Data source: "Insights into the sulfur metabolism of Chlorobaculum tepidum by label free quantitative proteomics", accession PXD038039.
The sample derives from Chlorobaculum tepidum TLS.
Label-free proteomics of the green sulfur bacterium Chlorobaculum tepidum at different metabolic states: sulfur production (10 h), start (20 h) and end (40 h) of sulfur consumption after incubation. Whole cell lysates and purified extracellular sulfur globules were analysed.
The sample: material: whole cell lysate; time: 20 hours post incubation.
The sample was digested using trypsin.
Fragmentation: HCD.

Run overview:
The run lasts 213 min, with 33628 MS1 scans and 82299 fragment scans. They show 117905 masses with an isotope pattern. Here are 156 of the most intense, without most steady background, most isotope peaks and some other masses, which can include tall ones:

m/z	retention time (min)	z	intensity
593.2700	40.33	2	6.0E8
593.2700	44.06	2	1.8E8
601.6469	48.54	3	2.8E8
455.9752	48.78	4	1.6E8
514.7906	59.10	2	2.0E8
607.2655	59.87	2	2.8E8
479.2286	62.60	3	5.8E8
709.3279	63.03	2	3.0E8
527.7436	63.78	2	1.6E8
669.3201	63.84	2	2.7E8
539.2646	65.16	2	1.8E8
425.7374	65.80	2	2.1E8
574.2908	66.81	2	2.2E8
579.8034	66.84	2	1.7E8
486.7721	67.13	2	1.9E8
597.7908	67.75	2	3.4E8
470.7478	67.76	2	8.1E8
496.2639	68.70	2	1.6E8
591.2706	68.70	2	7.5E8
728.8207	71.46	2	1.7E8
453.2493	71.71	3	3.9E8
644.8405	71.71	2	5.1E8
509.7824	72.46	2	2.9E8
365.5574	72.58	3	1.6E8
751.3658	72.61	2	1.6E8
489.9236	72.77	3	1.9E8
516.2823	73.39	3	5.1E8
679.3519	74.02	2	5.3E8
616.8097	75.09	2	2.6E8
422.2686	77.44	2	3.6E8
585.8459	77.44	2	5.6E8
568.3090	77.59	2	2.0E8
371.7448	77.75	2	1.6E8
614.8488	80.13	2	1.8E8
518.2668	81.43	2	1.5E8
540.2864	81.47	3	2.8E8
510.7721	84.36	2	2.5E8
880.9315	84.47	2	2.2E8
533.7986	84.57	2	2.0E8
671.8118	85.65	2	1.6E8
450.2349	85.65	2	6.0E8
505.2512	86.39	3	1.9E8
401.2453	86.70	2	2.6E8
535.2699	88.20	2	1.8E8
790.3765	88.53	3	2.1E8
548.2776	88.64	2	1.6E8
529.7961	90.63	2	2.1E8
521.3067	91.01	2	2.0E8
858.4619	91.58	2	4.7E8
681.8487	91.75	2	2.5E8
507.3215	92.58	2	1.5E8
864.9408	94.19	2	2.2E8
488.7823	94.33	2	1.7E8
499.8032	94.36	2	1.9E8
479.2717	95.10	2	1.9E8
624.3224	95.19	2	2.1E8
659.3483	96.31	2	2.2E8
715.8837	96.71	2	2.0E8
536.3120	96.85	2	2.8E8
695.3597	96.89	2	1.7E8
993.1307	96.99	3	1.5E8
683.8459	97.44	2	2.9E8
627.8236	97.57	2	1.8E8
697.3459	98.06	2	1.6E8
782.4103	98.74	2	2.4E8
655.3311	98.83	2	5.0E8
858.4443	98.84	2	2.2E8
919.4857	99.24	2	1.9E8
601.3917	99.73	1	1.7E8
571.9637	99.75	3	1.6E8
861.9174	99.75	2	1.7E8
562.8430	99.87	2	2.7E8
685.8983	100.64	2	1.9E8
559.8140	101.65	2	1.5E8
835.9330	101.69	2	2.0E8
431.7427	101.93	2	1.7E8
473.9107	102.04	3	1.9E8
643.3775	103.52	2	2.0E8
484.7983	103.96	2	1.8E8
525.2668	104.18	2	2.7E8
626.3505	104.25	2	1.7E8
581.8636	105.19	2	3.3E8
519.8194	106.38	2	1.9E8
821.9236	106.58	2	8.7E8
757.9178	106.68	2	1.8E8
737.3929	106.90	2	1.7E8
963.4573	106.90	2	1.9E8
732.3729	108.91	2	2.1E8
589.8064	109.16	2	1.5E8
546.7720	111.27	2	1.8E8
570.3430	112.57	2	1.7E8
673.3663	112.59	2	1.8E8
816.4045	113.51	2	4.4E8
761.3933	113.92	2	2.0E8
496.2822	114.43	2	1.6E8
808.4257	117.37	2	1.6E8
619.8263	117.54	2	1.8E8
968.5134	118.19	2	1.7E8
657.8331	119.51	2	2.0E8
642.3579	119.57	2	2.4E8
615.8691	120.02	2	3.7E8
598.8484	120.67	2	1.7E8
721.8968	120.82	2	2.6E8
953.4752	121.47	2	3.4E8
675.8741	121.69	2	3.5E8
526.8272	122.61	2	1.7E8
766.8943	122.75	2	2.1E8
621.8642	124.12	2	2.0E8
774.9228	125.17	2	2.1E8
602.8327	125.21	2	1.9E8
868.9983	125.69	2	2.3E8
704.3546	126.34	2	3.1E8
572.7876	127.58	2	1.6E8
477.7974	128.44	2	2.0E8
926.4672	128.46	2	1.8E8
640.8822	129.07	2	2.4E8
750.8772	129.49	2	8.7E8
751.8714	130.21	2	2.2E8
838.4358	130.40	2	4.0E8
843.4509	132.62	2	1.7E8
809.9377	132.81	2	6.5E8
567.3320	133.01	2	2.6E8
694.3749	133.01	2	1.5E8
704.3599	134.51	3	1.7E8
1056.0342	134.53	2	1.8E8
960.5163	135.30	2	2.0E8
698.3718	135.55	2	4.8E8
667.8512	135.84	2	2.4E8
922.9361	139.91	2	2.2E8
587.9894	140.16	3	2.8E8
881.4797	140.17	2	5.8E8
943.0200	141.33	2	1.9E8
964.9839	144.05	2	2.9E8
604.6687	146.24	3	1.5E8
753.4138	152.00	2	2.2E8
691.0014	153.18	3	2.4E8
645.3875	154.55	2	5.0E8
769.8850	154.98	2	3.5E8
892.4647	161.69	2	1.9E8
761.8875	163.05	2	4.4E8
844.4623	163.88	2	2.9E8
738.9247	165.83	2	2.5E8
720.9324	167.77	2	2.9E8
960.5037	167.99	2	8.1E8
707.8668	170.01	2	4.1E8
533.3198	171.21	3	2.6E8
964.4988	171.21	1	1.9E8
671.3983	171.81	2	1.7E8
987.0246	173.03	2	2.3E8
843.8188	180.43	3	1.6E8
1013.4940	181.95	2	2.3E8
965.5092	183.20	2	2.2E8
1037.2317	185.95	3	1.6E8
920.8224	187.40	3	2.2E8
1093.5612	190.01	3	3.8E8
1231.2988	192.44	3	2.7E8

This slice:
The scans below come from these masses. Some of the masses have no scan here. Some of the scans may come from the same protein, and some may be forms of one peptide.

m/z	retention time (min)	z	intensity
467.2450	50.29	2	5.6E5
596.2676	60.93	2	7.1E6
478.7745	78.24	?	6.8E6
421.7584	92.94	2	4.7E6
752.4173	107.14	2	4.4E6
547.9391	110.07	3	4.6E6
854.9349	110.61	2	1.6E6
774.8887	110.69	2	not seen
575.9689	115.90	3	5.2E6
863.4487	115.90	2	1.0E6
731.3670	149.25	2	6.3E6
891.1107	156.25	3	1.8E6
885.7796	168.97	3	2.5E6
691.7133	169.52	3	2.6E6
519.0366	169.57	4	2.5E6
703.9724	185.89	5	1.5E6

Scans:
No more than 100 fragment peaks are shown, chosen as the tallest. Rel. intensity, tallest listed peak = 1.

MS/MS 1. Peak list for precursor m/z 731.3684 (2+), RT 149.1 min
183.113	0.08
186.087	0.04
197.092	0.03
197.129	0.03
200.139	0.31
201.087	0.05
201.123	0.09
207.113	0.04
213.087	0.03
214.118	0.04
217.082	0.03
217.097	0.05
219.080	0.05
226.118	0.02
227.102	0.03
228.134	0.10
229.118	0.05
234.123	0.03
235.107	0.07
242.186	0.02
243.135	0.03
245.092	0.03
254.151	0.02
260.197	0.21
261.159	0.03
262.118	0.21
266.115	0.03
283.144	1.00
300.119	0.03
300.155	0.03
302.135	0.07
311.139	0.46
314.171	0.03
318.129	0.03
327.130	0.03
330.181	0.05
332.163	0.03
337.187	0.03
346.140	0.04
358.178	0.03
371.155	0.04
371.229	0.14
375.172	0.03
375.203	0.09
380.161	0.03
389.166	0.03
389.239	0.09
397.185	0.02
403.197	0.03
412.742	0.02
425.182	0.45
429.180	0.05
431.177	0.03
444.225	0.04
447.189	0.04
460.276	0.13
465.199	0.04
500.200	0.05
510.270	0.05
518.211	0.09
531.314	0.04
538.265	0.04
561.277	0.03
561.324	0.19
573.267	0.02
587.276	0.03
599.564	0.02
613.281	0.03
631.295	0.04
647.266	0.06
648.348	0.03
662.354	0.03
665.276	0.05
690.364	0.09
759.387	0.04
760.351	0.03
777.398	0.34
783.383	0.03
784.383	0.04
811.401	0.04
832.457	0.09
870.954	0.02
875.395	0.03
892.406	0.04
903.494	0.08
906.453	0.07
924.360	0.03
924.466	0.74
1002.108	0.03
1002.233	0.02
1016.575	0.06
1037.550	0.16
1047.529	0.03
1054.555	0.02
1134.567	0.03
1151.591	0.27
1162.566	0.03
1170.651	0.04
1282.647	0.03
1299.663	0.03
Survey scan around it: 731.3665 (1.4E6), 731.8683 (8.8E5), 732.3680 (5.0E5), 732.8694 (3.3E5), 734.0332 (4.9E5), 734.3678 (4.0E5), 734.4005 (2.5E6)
Proposed sequence: YFNIFSETAELK
Estimated probability: 0.99
Protein: A-factor biosynthesis hotdog domain-containing protein (CT1356, Q8KCQ7)
Peak labels: a_2 (283.144), y_8 (924.466), b_2 (311.139), b_3 (425.182), y_7 (777.398), internal NI-CO (200.139), y_10 (1151.591), internal FN (262.118), y_2 (260.197), y_5 (561.324), y_9 (1037.550), y_3-H2O (371.229), y_4 (460.276), internal NI (228.134), y_3 (389.239), internal FNI (375.203), y_6 (690.364), internal FS (235.107), internal ETA (302.135), y_8-H2O (906.453), internal FS-H2O (217.097), y_9-H2O²⁺ (510.270), internal AE (201.087), internal FSET (465.199), b_4 (538.265), internal FS-CO (207.113), y_7-H2O (759.387), internal FN-CO (234.123), internal EL (243.135), internal IF (261.159), y_10-NH3 (1134.567), internal AEL (314.171), internal SET (318.129), internal SETA (389.166), internal SE (217.082), internal SET-H2O (300.119), internal ETAE (431.177), a_3 (397.185), y_2-H2O (242.186)

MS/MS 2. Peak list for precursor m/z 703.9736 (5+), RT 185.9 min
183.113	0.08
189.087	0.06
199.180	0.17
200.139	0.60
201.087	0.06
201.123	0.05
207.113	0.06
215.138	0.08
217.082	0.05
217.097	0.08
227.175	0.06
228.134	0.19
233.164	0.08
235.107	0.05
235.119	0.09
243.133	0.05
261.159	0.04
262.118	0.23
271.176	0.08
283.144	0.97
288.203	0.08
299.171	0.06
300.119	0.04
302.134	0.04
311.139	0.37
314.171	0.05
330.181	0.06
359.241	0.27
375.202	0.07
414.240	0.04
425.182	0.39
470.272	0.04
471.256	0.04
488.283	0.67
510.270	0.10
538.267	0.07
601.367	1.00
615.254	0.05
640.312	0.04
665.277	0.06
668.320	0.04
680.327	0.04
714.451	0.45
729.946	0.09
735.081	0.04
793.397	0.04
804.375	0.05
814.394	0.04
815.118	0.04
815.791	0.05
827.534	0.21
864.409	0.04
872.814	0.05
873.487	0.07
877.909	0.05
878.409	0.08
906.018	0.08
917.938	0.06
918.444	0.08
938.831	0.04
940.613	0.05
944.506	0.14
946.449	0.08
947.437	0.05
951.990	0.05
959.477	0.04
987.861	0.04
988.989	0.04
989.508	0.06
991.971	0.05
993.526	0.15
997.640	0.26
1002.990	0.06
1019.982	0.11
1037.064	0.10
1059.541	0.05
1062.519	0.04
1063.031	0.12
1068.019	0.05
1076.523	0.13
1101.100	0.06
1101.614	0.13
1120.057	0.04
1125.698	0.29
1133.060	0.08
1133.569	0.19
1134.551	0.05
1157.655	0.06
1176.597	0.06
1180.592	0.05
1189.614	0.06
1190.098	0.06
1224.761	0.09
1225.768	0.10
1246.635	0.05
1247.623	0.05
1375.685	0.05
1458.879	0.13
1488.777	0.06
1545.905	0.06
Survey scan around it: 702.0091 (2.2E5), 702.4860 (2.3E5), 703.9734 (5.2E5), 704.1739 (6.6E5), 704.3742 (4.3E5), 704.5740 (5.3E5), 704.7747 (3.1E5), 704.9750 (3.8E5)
Against scan 1, the neutral mass is about 2054.11 Da heavier. Shared peaks include that scan's b_2, b_3 and b_4.
Proposed sequence: YFNIFSETAELKFDHQSPHVQGLLILEALR
Estimated probability: 0.99
Protein: A-factor biosynthesis hotdog domain-containing protein (CT1356, Q8KCQ7)
Peak labels: y_5 (601.367), a_2 (283.144), y_4 (488.283), internal NI-CO (200.139), y_6 (714.451), b_3 (425.182), b_2 (311.139), y_10 (1125.698), y_3 (359.241), y_9 (997.640), internal FN (262.118), y_7 (827.534), internal NI (228.134), internal LL-CO (199.180), y_26³⁺ (993.526), y_25³⁺ (944.506), y_13 (1458.879), a_4 (510.270), y_18²⁺ (1037.064), y_11 iso1 (1225.768), internal PH (235.119), y_11 (1224.761), y_13²⁺ (729.946), internal FS-H2O (217.097), internal IF-CO (233.164), y_2-NH3 (271.176), y_2 (288.203), y_16²⁺ (906.018), internal EL-CO (215.138), b_4 (538.267), internal FNI (375.202), internal FS-CO (207.113), y_20²⁺ (1157.655), internal LL (227.175), internal AE (201.087), internal QGL (299.171), y_14 (1545.905), internal SE-CO (189.087), internal SE (217.082), internal FS (235.107), internal EL (243.133), internal AEL (314.171), y_8 (940.613), internal IF (261.159), y_21³⁺ (815.118), y_4-H2O (470.272), internal ETA (302.134), y_4-NH3 (471.256)

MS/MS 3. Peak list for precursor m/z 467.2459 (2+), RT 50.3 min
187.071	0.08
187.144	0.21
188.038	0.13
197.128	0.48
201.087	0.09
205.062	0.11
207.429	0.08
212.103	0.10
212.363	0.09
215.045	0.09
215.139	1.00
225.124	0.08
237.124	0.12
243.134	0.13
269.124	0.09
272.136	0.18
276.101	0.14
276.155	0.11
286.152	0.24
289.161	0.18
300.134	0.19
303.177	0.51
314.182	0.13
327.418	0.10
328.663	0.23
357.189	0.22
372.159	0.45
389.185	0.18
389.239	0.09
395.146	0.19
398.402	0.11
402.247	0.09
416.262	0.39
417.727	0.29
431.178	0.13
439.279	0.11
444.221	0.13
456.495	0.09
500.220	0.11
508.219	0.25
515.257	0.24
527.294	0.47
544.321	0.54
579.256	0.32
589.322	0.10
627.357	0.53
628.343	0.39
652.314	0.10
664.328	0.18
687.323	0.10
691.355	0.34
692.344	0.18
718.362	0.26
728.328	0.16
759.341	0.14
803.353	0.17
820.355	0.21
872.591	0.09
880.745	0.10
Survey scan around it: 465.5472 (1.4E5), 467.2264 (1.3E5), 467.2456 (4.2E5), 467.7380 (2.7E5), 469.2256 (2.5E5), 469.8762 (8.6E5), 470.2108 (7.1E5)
Proposed sequence: ELM[Oxidation]QLQR
Estimated probability: 0.99
Protein: 3-deoxy-8-phosphooctulonate synthase (kdsA, Q8KG80)
Peak labels: a_2 (215.139), y_4 (544.321), y_5-CH4SO (627.357), y_2 (303.177), y_4-NH3 (527.294), b_3-H2O (372.159), y_3 (416.262), y_5 (691.355), y_2-NH3 (286.152), internal LM[Oxidation]Q (389.185), b_2 (243.134), b_4-H2O (500.220), b_2-H2O (225.124)

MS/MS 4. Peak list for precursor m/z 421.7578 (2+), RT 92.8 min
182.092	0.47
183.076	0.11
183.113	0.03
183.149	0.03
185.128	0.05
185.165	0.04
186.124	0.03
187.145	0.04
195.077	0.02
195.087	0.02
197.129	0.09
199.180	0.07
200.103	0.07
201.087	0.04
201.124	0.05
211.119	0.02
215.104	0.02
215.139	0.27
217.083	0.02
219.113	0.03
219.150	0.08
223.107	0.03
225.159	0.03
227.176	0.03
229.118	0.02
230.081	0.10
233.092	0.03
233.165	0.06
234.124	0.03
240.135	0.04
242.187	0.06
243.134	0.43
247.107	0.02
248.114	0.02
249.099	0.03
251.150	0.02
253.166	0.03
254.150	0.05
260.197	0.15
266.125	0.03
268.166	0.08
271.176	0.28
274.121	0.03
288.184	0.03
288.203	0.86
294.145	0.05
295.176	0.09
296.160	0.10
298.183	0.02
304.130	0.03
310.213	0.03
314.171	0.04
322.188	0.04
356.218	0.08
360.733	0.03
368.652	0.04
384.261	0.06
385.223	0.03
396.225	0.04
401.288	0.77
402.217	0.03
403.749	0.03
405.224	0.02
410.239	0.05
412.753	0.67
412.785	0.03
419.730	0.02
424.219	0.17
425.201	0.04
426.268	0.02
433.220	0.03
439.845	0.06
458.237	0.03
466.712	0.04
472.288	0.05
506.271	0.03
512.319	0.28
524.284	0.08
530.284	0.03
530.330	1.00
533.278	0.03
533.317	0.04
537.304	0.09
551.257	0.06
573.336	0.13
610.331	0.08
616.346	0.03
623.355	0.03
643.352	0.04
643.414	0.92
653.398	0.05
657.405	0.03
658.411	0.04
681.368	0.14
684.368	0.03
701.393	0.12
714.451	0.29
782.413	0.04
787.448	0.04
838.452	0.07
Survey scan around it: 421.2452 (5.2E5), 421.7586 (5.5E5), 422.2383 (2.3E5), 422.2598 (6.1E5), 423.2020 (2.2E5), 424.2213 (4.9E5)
Proposed sequence: QALEILR
Estimated probability: 0.99
Protein: 3-deoxy-8-phosphooctulonate synthase (kdsA, Q8KG80)
Peak labels: y_4 (530.330), y_5 (643.414), y_2 (288.203), y_3 (401.288), parent-H2O²⁺ (412.753), b_2-H2O (182.092), y_6 (714.451), y_4-H2O (512.319), y_2-NH3 (271.176), b_4-H2O (424.219), b_2-NH3 (183.076), b_3-NH3 (296.160), b_5-H2O (537.304), b_3-H2O (295.176), internal LEI (356.218), b_2 (200.103), internal IL-CO (199.180), y_3-NH3 (384.261), internal AL (185.128), b_4-NH3 (425.201), internal IL (227.176)
Probably mixed in: LEALHQGLDIR (3+, m/z 422.24): b_2 (243.134), b_3 (314.171), y_5 (573.336), y_6 (701.393), y_7 (838.452)

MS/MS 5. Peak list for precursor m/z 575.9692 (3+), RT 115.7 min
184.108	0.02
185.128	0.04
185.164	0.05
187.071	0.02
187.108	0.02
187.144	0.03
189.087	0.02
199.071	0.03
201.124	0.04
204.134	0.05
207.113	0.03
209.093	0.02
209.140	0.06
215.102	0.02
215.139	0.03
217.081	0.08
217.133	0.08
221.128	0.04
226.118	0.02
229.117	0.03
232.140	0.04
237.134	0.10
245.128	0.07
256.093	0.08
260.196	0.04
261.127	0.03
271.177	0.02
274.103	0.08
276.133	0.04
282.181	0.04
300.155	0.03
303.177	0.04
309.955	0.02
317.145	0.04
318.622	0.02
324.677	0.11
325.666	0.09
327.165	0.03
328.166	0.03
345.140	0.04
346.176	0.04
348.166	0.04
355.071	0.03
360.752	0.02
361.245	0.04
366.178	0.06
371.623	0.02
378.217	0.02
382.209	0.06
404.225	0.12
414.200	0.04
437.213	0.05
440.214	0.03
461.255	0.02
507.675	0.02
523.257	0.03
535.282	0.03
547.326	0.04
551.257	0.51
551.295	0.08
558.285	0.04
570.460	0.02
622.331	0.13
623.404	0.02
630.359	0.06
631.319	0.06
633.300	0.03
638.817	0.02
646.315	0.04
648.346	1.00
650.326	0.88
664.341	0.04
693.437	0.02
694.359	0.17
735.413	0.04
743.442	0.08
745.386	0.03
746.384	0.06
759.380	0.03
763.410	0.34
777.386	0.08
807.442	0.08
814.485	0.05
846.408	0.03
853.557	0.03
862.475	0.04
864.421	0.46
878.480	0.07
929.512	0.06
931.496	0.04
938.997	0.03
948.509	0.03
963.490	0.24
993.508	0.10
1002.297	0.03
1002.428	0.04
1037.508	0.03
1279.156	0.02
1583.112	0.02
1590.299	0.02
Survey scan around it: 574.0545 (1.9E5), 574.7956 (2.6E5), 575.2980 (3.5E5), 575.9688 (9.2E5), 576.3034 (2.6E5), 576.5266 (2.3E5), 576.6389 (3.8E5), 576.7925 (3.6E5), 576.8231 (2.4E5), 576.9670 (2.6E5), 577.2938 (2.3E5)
Proposed sequence: HVEANVLVSEPFTAGR
Estimated probability: 0.99
Protein: A-factor biosynthesis hotdog domain-containing protein (CT1356, Q8KCQ7)
Peak labels: y_6 (648.346), b_6 (650.326), b_5 (551.257), y_8 (864.421), b_7 (763.410), y_9 (963.490), a_6 (622.331), y_4 (404.225), y_6²⁺ (324.677), b_2 (237.134), b_6²⁺ (325.666), y_7 (777.386), y_5 (551.295), internal PF-CO (217.133), internal SE (217.081), internal PF (245.128), b_7²⁺ (382.209), b_3 (366.178), a_2 (209.140), b_7-NH3 (746.384), y_6-NH3 (631.319), b_4 (437.213), b_3-H2O (348.166), internal VE-CO (201.124), y_3 (303.177), a_7 (735.413), b_9-H2O (931.496), b_8 (862.475), y_2 (232.140), b_5²⁺ (276.133), internal VEAN (414.200), internal PFT (346.176), internal PFT-H2O (328.166), y_14²⁺ (745.386), y_7-H2O (759.380), internal VE (229.117), internal VEA (300.155), y_8-H2O (846.408), b_6-NH3 (633.300), internal SE-H2O (199.071), internal SE-CO (189.087), internal VS (187.108)
Probably mixed in: GTDAIM[Oxidation]WTIK (2+, m/z 576.29): y_2 (260.196), b_3 (274.103), b_4 (345.140), y_3 (361.245), y_4 (547.326), y_5 (694.359), y_6 (807.442), y_7 (878.480), y_8 (993.508)

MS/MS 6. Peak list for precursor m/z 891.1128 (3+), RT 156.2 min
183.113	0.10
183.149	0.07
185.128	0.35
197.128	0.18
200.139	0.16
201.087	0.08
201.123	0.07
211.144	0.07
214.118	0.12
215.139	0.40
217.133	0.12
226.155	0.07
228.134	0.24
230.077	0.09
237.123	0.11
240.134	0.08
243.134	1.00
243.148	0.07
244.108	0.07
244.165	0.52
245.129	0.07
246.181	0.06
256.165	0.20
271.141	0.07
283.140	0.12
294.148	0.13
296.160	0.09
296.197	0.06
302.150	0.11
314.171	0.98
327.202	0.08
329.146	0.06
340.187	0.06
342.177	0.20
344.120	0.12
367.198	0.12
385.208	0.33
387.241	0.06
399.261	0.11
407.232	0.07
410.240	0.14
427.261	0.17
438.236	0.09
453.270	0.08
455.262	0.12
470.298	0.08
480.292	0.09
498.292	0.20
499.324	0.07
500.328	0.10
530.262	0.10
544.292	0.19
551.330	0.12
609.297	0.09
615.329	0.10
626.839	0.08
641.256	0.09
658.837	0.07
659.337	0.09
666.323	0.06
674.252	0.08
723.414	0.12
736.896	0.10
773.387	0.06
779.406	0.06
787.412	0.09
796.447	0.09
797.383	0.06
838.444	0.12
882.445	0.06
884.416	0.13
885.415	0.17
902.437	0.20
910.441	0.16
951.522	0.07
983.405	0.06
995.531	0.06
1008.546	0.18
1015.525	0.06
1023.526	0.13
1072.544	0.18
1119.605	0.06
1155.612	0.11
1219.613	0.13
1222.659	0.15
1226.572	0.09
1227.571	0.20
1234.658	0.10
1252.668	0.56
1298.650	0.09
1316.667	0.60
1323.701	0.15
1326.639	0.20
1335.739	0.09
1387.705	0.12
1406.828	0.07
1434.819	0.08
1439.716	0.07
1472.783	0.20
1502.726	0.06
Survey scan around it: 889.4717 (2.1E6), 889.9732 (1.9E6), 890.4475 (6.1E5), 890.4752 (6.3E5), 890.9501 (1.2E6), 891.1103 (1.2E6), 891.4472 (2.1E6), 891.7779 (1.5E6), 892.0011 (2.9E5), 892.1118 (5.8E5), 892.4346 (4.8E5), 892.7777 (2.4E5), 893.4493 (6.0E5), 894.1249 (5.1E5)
Proposed sequence: LEAIAISGWNNDAPFGIDTAAHLM[Oxidation]K
Estimated probability: 0.99
Protein: A-factor biosynthesis hotdog domain-containing protein (CT1356, Q8KCQ7)
Peak labels: b_2 (243.134), b_3 (314.171), y_12 (1316.667), y_12-CH4SO (1252.668), a_2 (215.139), y_7-H2O²⁺ (385.208), b_5 (498.292), internal AIA (256.165), y_8 (902.437), y_4 (544.292), y_10 (1072.544), y_10-CH4SO (1008.546), y_8-NH3 (885.415), y_13-CH4SO (1323.701), y_11 (1219.613), y_2 (294.148), y_7-CH4SO (723.414), y_13 (1387.705), y_5-CH4SO (551.330), internal NND (344.120), y_8-CH4SO (838.444), y_11-CH4SO (1155.612), internal PFG (302.150), y_5 (615.329), internal PFGID (530.262), y_4-CH4SO (480.292), b_3-H2O (296.160), y_12²⁺ iso1 (659.337), y_7 (787.412), y_12-H2O (1298.650), a_5 (470.298), y_12-CH4SO²⁺ (626.839), y_3 (407.232), y_12²⁺ (658.837), y_9-CH4SO (951.522), y_14 (1502.726), y_9 (1015.525)
Probably mixed in: AGVNIVNDISGFSFDPK (2+, m/z 890.45): b_3 (228.134), y_2 (244.165), b_4 (342.177), b_5 (455.262), y_7 (797.383), y_8 (884.416), y_11 (1226.572)

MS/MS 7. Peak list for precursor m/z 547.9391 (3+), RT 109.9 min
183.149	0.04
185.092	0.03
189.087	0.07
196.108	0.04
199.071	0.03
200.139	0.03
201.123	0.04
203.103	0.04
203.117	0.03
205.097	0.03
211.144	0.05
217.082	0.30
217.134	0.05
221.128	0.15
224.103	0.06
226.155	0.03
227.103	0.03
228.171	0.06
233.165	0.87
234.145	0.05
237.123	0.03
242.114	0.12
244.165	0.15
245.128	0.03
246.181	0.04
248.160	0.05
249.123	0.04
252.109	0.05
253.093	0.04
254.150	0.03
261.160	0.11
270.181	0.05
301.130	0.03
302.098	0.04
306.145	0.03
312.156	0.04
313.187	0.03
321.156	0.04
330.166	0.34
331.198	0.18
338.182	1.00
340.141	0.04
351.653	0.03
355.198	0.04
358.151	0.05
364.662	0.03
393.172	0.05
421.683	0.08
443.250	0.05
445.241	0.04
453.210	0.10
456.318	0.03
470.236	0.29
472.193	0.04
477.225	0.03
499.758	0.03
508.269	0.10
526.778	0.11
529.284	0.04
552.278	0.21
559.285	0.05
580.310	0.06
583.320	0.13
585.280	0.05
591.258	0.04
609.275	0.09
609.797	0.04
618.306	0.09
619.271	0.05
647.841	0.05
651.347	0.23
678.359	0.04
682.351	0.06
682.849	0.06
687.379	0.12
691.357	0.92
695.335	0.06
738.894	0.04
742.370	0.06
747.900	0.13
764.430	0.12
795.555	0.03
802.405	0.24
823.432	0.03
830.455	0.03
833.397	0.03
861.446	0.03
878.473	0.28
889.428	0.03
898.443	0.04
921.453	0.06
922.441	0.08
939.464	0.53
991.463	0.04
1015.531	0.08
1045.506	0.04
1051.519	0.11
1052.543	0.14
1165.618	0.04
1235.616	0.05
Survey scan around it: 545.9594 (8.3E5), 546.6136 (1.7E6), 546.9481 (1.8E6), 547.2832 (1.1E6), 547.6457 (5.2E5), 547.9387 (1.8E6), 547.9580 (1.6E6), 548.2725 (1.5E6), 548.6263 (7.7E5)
Proposed sequence: GTTFGYHNLVVDYR
Estimated probability: 0.99
Protein: 3-deoxy-8-phosphooctulonate synthase (kdsA, Q8KG80)
Peak labels: y_2 (338.182), y_7 (878.473), y_5 (651.347), y_4 (552.278), y_6 (764.430), b_3-H2O (242.114), y_3 (453.210), y_8²⁺ (508.269), y_10²⁺ (618.306), y_8 (1015.531), y_12²⁺ (742.370), internal GYH (358.151), y_10 (1235.616), internal GYHN (472.193), y_2-NH3 (321.156), b_9 (991.463), y_10-NH3²⁺ (609.797), y_7-NH3 (861.446), y_8-NH3²⁺ (499.758), internal TFG (306.145)

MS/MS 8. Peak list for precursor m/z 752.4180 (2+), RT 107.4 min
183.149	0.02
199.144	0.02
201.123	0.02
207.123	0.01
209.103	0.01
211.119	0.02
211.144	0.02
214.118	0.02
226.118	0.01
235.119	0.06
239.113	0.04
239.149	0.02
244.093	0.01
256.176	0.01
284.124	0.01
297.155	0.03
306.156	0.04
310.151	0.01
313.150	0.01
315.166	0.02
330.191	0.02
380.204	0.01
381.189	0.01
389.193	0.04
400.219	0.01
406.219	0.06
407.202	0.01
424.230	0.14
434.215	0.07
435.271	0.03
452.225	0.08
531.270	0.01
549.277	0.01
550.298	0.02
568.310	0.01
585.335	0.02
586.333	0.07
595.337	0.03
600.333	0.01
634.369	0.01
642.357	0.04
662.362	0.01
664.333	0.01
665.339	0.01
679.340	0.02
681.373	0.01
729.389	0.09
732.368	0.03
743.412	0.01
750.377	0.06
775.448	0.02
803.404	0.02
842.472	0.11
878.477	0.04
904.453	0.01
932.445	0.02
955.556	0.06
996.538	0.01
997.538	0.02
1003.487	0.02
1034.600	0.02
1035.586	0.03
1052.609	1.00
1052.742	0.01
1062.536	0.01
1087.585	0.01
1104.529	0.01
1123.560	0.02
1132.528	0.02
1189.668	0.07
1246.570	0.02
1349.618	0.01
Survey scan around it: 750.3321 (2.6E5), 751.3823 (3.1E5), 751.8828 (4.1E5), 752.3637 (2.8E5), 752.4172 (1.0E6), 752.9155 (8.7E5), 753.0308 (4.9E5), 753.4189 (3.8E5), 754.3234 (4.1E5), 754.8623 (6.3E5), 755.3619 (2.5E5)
Proposed sequence: AAATGNKKIMLTER
Estimated probability: 0.60
Protein: 3-deoxy-8-phosphooctulonate synthase (kdsA, Q8KG80), if the peptide is right
Peak labels: y_10-H2O²⁺ (586.333), y_10 (1189.668), y_10²⁺ (595.337), b_4-H2O (297.155), b_3 (214.118), b_4 (315.166), y_12²⁺ (681.373), parent-H2O²⁺ (743.412)
Probably mixed in: VRPSYEAEAENMKAEDFIR (3+, m/z 752.36): b_2 (256.176), y_3 (435.271), y_4 (550.298), y_5 (679.340), b_6 (732.368), y_6 (750.377), b_7 (803.404), b_8 (932.445), b_9 (1003.487), y_9 (1123.560), b_10 (1132.528), b_11 (1246.570)

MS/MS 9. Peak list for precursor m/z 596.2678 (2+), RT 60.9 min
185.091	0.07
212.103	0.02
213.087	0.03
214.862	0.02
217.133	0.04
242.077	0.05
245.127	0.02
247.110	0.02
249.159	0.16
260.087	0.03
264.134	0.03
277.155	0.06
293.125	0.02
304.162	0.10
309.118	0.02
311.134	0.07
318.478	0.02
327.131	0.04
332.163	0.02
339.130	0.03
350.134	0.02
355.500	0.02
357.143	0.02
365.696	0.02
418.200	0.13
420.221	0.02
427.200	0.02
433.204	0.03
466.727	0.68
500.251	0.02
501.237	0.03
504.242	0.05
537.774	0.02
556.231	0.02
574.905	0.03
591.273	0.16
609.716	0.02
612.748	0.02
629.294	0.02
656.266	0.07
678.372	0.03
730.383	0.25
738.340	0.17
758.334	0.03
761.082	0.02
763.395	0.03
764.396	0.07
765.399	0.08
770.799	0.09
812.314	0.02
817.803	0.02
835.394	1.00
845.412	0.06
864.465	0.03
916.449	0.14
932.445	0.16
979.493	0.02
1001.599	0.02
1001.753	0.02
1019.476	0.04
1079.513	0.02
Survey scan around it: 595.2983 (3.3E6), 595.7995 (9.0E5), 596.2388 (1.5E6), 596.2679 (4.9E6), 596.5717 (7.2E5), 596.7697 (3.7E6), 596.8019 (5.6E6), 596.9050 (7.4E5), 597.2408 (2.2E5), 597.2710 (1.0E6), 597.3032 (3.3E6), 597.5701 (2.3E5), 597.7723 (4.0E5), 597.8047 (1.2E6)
Proposed sequence: GDSPPFSAEER
Estimated probability: 0.99
Protein: A-factor biosynthesis hotdog domain-containing protein (CT1356, Q8KCQ7)
Peak labels: y_7 (835.394), y_8²⁺ (466.727), y_6 (738.340), y_5 (591.273), y_8 (932.445), y_7²⁺ (418.200), y_2 (304.162), internal SP (185.091), y_4 (504.242), b_3-H2O (242.077), y_9 (1019.476), internal PF-CO (217.133), b_3 (260.087), y_9-H2O²⁺ (501.237), y_3 (433.204), b_4-H2O (339.130), b_4 (357.143), internal PPFSAE (629.294), internal PF (245.127), internal PPFSA (500.251)
Probably mixed in: LYADPNVASSR (2+, m/z 596.80): b_2 (277.155), y_4 (420.221), y_7 (730.383), y_8 (845.412), y_9 (916.449), y_10 (1079.513)

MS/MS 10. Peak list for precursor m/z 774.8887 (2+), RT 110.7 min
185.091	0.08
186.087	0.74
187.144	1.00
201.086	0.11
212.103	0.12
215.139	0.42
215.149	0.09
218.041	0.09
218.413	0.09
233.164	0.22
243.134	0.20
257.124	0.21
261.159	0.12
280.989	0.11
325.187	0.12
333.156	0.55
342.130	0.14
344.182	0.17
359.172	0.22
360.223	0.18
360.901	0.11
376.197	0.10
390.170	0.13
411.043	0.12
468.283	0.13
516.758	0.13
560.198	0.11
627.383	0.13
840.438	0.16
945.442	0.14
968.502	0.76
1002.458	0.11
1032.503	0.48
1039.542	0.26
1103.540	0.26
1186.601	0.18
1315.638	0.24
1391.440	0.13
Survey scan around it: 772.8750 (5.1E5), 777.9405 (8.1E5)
Proposed sequence: GQFLAPEDM[Oxidation]ALAAAK
Estimated probability: 0.90
Protein: 3-deoxy-8-phosphooctulonate synthase (kdsA, Q8KG80)
Peak labels: y_10-CH4SO (968.502), b_2 (186.087), b_3 (333.156), y_10 (1032.503), y_11-CH4SO (1039.542), y_11 (1103.540), y_4 (360.223), internal PED (342.130), y_7-CH4SO (627.383), y_10²⁺ (516.758), internal PEDM[Oxidation]A (560.198)

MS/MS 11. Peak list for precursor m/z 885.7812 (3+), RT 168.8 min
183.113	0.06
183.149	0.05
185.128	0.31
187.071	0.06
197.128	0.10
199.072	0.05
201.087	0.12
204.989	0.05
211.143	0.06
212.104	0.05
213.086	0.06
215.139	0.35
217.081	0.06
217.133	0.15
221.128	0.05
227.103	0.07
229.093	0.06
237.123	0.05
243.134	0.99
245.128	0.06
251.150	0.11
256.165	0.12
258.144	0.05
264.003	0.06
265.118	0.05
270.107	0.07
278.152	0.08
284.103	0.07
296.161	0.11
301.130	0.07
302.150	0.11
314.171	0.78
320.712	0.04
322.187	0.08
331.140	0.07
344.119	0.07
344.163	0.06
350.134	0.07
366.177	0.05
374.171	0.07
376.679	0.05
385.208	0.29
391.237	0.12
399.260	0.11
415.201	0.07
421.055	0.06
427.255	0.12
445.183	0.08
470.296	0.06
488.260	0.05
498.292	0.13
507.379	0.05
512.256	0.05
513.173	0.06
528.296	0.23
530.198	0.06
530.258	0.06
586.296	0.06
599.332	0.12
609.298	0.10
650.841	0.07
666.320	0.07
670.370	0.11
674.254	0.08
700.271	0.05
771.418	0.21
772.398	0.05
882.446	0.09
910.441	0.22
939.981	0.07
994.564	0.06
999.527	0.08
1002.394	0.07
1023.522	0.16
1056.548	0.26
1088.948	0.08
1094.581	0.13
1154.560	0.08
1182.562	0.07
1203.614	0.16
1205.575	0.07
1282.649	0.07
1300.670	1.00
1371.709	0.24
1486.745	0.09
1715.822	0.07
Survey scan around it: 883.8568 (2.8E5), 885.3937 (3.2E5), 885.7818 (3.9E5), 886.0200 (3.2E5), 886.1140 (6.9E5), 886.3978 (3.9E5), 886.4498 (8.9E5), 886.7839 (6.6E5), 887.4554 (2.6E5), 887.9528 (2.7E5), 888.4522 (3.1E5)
Relative to scan 6, this peptide measures about 15.99 Da lighter. The peaks in common include scan 6's b_2, b_3 and b_5. Shifted by that mass: that scan's y_2 to 278.152, y_3 to 391.237, y_4 to 528.296, y_5 to 599.332, y_7 to 771.418.
Proposed sequence: LEAIAISGWNNDAPFGIDTAAHLMK
Estimated probability: 0.99
Protein: A-factor biosynthesis hotdog domain-containing protein (CT1356, Q8KCQ7)
Peak labels: y_12 (1300.670), b_2 (243.134), b_3 (314.171), a_2 (215.139), internal AI (185.128), internal EAIA (385.208), y_10 (1056.548), y_13 (1371.709), y_4 (528.296), y_7 (771.418), y_11 (1203.614), internal PF-CO (217.133), b_5 (498.292), internal AIA (256.165), y_3 (391.237), internal EA (201.087), y_5 (599.332), b_4 (427.255), internal PFG (302.150), internal HL (251.150), y_6 (670.370), b_3-H2O (296.161), a_4 (399.260), y_14 (1486.745), internal AHL (322.187), y_2 (278.152), y_9 (999.527), internal SGWN (445.183), y_12²⁺ (650.841), internal NND (344.119), internal WN (301.130), y_12-H2O (1282.649), internal SGW (331.140), a_5 (470.296), internal PF (245.128), internal DT (217.081), internal DA (187.071), internal WNND (530.198), internal PFGID (530.258), internal NN (229.093), internal DT-H2O (199.072), internal ISG (258.144)

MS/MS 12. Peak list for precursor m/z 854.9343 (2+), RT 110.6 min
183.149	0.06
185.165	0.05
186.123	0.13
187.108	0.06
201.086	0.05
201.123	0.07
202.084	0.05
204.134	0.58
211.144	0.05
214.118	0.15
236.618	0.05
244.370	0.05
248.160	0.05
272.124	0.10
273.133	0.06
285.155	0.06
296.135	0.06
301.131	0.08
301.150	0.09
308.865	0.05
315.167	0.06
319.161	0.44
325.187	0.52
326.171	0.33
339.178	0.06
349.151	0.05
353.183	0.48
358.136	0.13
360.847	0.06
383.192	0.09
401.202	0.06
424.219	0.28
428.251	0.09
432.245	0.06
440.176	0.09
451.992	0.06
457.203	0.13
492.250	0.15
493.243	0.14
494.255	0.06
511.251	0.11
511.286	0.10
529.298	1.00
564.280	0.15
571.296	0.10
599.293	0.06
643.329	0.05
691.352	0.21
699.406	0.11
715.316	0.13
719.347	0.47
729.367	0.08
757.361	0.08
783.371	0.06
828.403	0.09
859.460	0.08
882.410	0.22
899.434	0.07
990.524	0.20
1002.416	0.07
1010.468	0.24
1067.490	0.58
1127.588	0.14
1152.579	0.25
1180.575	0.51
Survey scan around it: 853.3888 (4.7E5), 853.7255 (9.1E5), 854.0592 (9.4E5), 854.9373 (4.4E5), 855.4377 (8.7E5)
Proposed sequence: [Gln->pyro-Glu]-QAGIASAHYQGLPLDGK
Estimated probability: 0.99
Protein: A-factor biosynthesis hotdog domain-containing protein (CT1356, Q8KCQ7)
Peak labels: y_5 (529.298), y_2 (204.134), b_11 (1067.490), a_4 (325.187), b_12 (1180.575), b_4 (353.183), b_8 (719.347), y_3 (319.161), internal PLD (326.171), b_5 (424.219), a_12 (1152.579), b_10 (1010.468), b_9 (882.410), a_8 (691.352), y_9 (990.524), b_7-H2O (564.280), y_10 (1127.588), b_6-H2O (493.243), y_2-H2O (186.123), b_6 (511.251), y_7 (699.406), y_5-H2O (511.286), internal PLDG (383.192), y_3-H2O (301.150), internal HY (301.131), y_4 (432.245), internal SAH (296.135), internal LP-CO (183.149), y_2-NH3 (187.108), internal HY-CO (273.133), internal YQG (349.151), y_12²⁺ (643.329), internal LP (211.144)

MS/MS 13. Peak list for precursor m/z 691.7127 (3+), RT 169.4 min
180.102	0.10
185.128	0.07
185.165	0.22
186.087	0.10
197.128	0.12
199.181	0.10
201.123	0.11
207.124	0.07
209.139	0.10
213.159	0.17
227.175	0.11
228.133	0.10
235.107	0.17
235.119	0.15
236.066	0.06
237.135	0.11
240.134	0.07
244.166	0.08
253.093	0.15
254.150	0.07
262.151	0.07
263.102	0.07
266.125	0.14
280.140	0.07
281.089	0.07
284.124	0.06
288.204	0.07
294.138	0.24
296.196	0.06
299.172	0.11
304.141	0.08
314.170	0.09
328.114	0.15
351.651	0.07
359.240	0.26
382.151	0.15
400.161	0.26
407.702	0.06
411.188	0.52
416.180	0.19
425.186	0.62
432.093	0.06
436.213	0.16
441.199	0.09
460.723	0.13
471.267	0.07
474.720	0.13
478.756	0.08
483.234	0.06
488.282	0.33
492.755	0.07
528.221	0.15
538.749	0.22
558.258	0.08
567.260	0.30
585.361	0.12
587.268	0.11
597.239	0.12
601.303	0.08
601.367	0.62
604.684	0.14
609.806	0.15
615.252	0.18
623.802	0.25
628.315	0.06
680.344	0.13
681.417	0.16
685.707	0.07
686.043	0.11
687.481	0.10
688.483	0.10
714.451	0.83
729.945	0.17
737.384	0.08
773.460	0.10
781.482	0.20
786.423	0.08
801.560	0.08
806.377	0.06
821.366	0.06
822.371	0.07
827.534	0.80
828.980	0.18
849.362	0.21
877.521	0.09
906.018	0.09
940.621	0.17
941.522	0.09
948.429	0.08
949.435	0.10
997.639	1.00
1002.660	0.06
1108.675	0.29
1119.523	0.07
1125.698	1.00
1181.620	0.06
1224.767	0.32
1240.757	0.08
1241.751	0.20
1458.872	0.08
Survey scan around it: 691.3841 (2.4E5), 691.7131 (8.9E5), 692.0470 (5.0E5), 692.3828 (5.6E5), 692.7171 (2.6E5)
Compared with scan 2, the neutral mass is about 1442.72 Da lighter. Shared peaks include scan 2's y_7, y_8, y_9, y_10, y_11, y_13, y_13²⁺ and y_16²⁺.
Proposed sequence: FDHQSPHVQGLLILEALR
Estimated probability: 0.99
Protein: A-factor biosynthesis hotdog domain-containing protein (CT1356, Q8KCQ7)
Peak labels: y_10 (1125.698), y_9 (997.639), y_6 (714.451), y_7 (827.534), y_5 (601.367), b_7²⁺ (425.186), y_4 (488.282), y_11 (1224.767), b_10²⁺ (567.260), y_10-NH3 (1108.675), b_3 (400.161), y_3 (359.240), b_11²⁺ (623.802), b_9²⁺ (538.749), b_7 (849.362), b_7-H2O²⁺ (416.180), b_5 (615.252), y_15-NH3²⁺ (828.980), a_2 (235.107), y_13²⁺ (729.945), y_8 (940.621), y_12²⁺ (681.417), b_3-H2O (382.151), internal PH (235.119), b_4 (528.221), internal DH (253.093), internal HQ (266.125), b_12²⁺ (680.344), b_8²⁺ (474.720), b_5-H2O (597.239), internal HV (237.135), internal LL (227.175), internal QGL (299.172), parent-NH3³⁺ (686.043), internal QG (186.087), y_14²⁺ (773.460), internal LL-CO (199.181), internal HV-CO (209.139), internal VQ (228.133), y_16²⁺ (906.018), internal LEA (314.170), b_8 (948.429), b_10-H2O²⁺ (558.258), y_13 (1458.872), internal PH-CO (207.124), parent-H2O³⁺ (685.707), b_2 (263.102), internal AL (185.128), y_2 (288.204), a_7 (821.366)

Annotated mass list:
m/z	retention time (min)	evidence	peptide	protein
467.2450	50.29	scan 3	ELM[Oxidation]QLQR	kdsA
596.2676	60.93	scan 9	GDSPPFSAEER	A-factor biosynthesis hotdog domain-containing protein (Q8KCQ7)
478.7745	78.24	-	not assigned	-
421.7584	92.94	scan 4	QALEILR	kdsA
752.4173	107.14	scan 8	AAATGNKKIMLTER (uncertain)	kdsA, if the peptide is right
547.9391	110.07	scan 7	GTTFGYHNLVVDYR	kdsA
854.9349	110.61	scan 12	[Gln->pyro-Glu]-QAGIASAHYQGLPLDGK	A-factor biosynthesis hotdog domain-containing protein (Q8KCQ7)
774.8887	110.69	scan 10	GQFLAPEDM[Oxidation]ALAAAK	kdsA
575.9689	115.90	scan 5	HVEANVLVSEPFTAGR	A-factor biosynthesis hotdog domain-containing protein (Q8KCQ7)
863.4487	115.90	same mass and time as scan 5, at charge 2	HVEANVLVSEPFTAGR	A-factor biosynthesis hotdog domain-containing protein (Q8KCQ7)
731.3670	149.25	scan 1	YFNIFSETAELK	A-factor biosynthesis hotdog domain-containing protein (Q8KCQ7)
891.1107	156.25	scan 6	LEAIAISGWNNDAPFGIDTAAHLM[Oxidation]K	A-factor biosynthesis hotdog domain-containing protein (Q8KCQ7)
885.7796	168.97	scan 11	LEAIAISGWNNDAPFGIDTAAHLMK	A-factor biosynthesis hotdog domain-containing protein (Q8KCQ7)
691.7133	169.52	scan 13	FDHQSPHVQGLLILEALR	A-factor biosynthesis hotdog domain-containing protein (Q8KCQ7)
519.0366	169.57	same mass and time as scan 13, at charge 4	FDHQSPHVQGLLILEALR	A-factor biosynthesis hotdog domain-containing protein (Q8KCQ7)
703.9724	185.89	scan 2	YFNIFSETAELKFDHQSPHVQGLLILEALR	A-factor biosynthesis hotdog domain-containing protein (Q8KCQ7)

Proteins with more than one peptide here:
- Scans 1, 2, 5, 6, 9, 11, 12 and 13: 7 peptides of A-factor biosynthesis hotdog domain-containing protein (CT1356, Q8KCQ7). These scans cover residues 31-41, 82-106, 140-155 and 158-204 of its 307 residues.
- Scans 3, 4, 7 and 10: 4 peptides of 3-deoxy-8-phosphooctulonate synthase (kdsA, Q8KG80). These scans cover residues 74-80, 138-152, 167-180 and 262-268 of its 280 residues. Scan 8 may belong here too.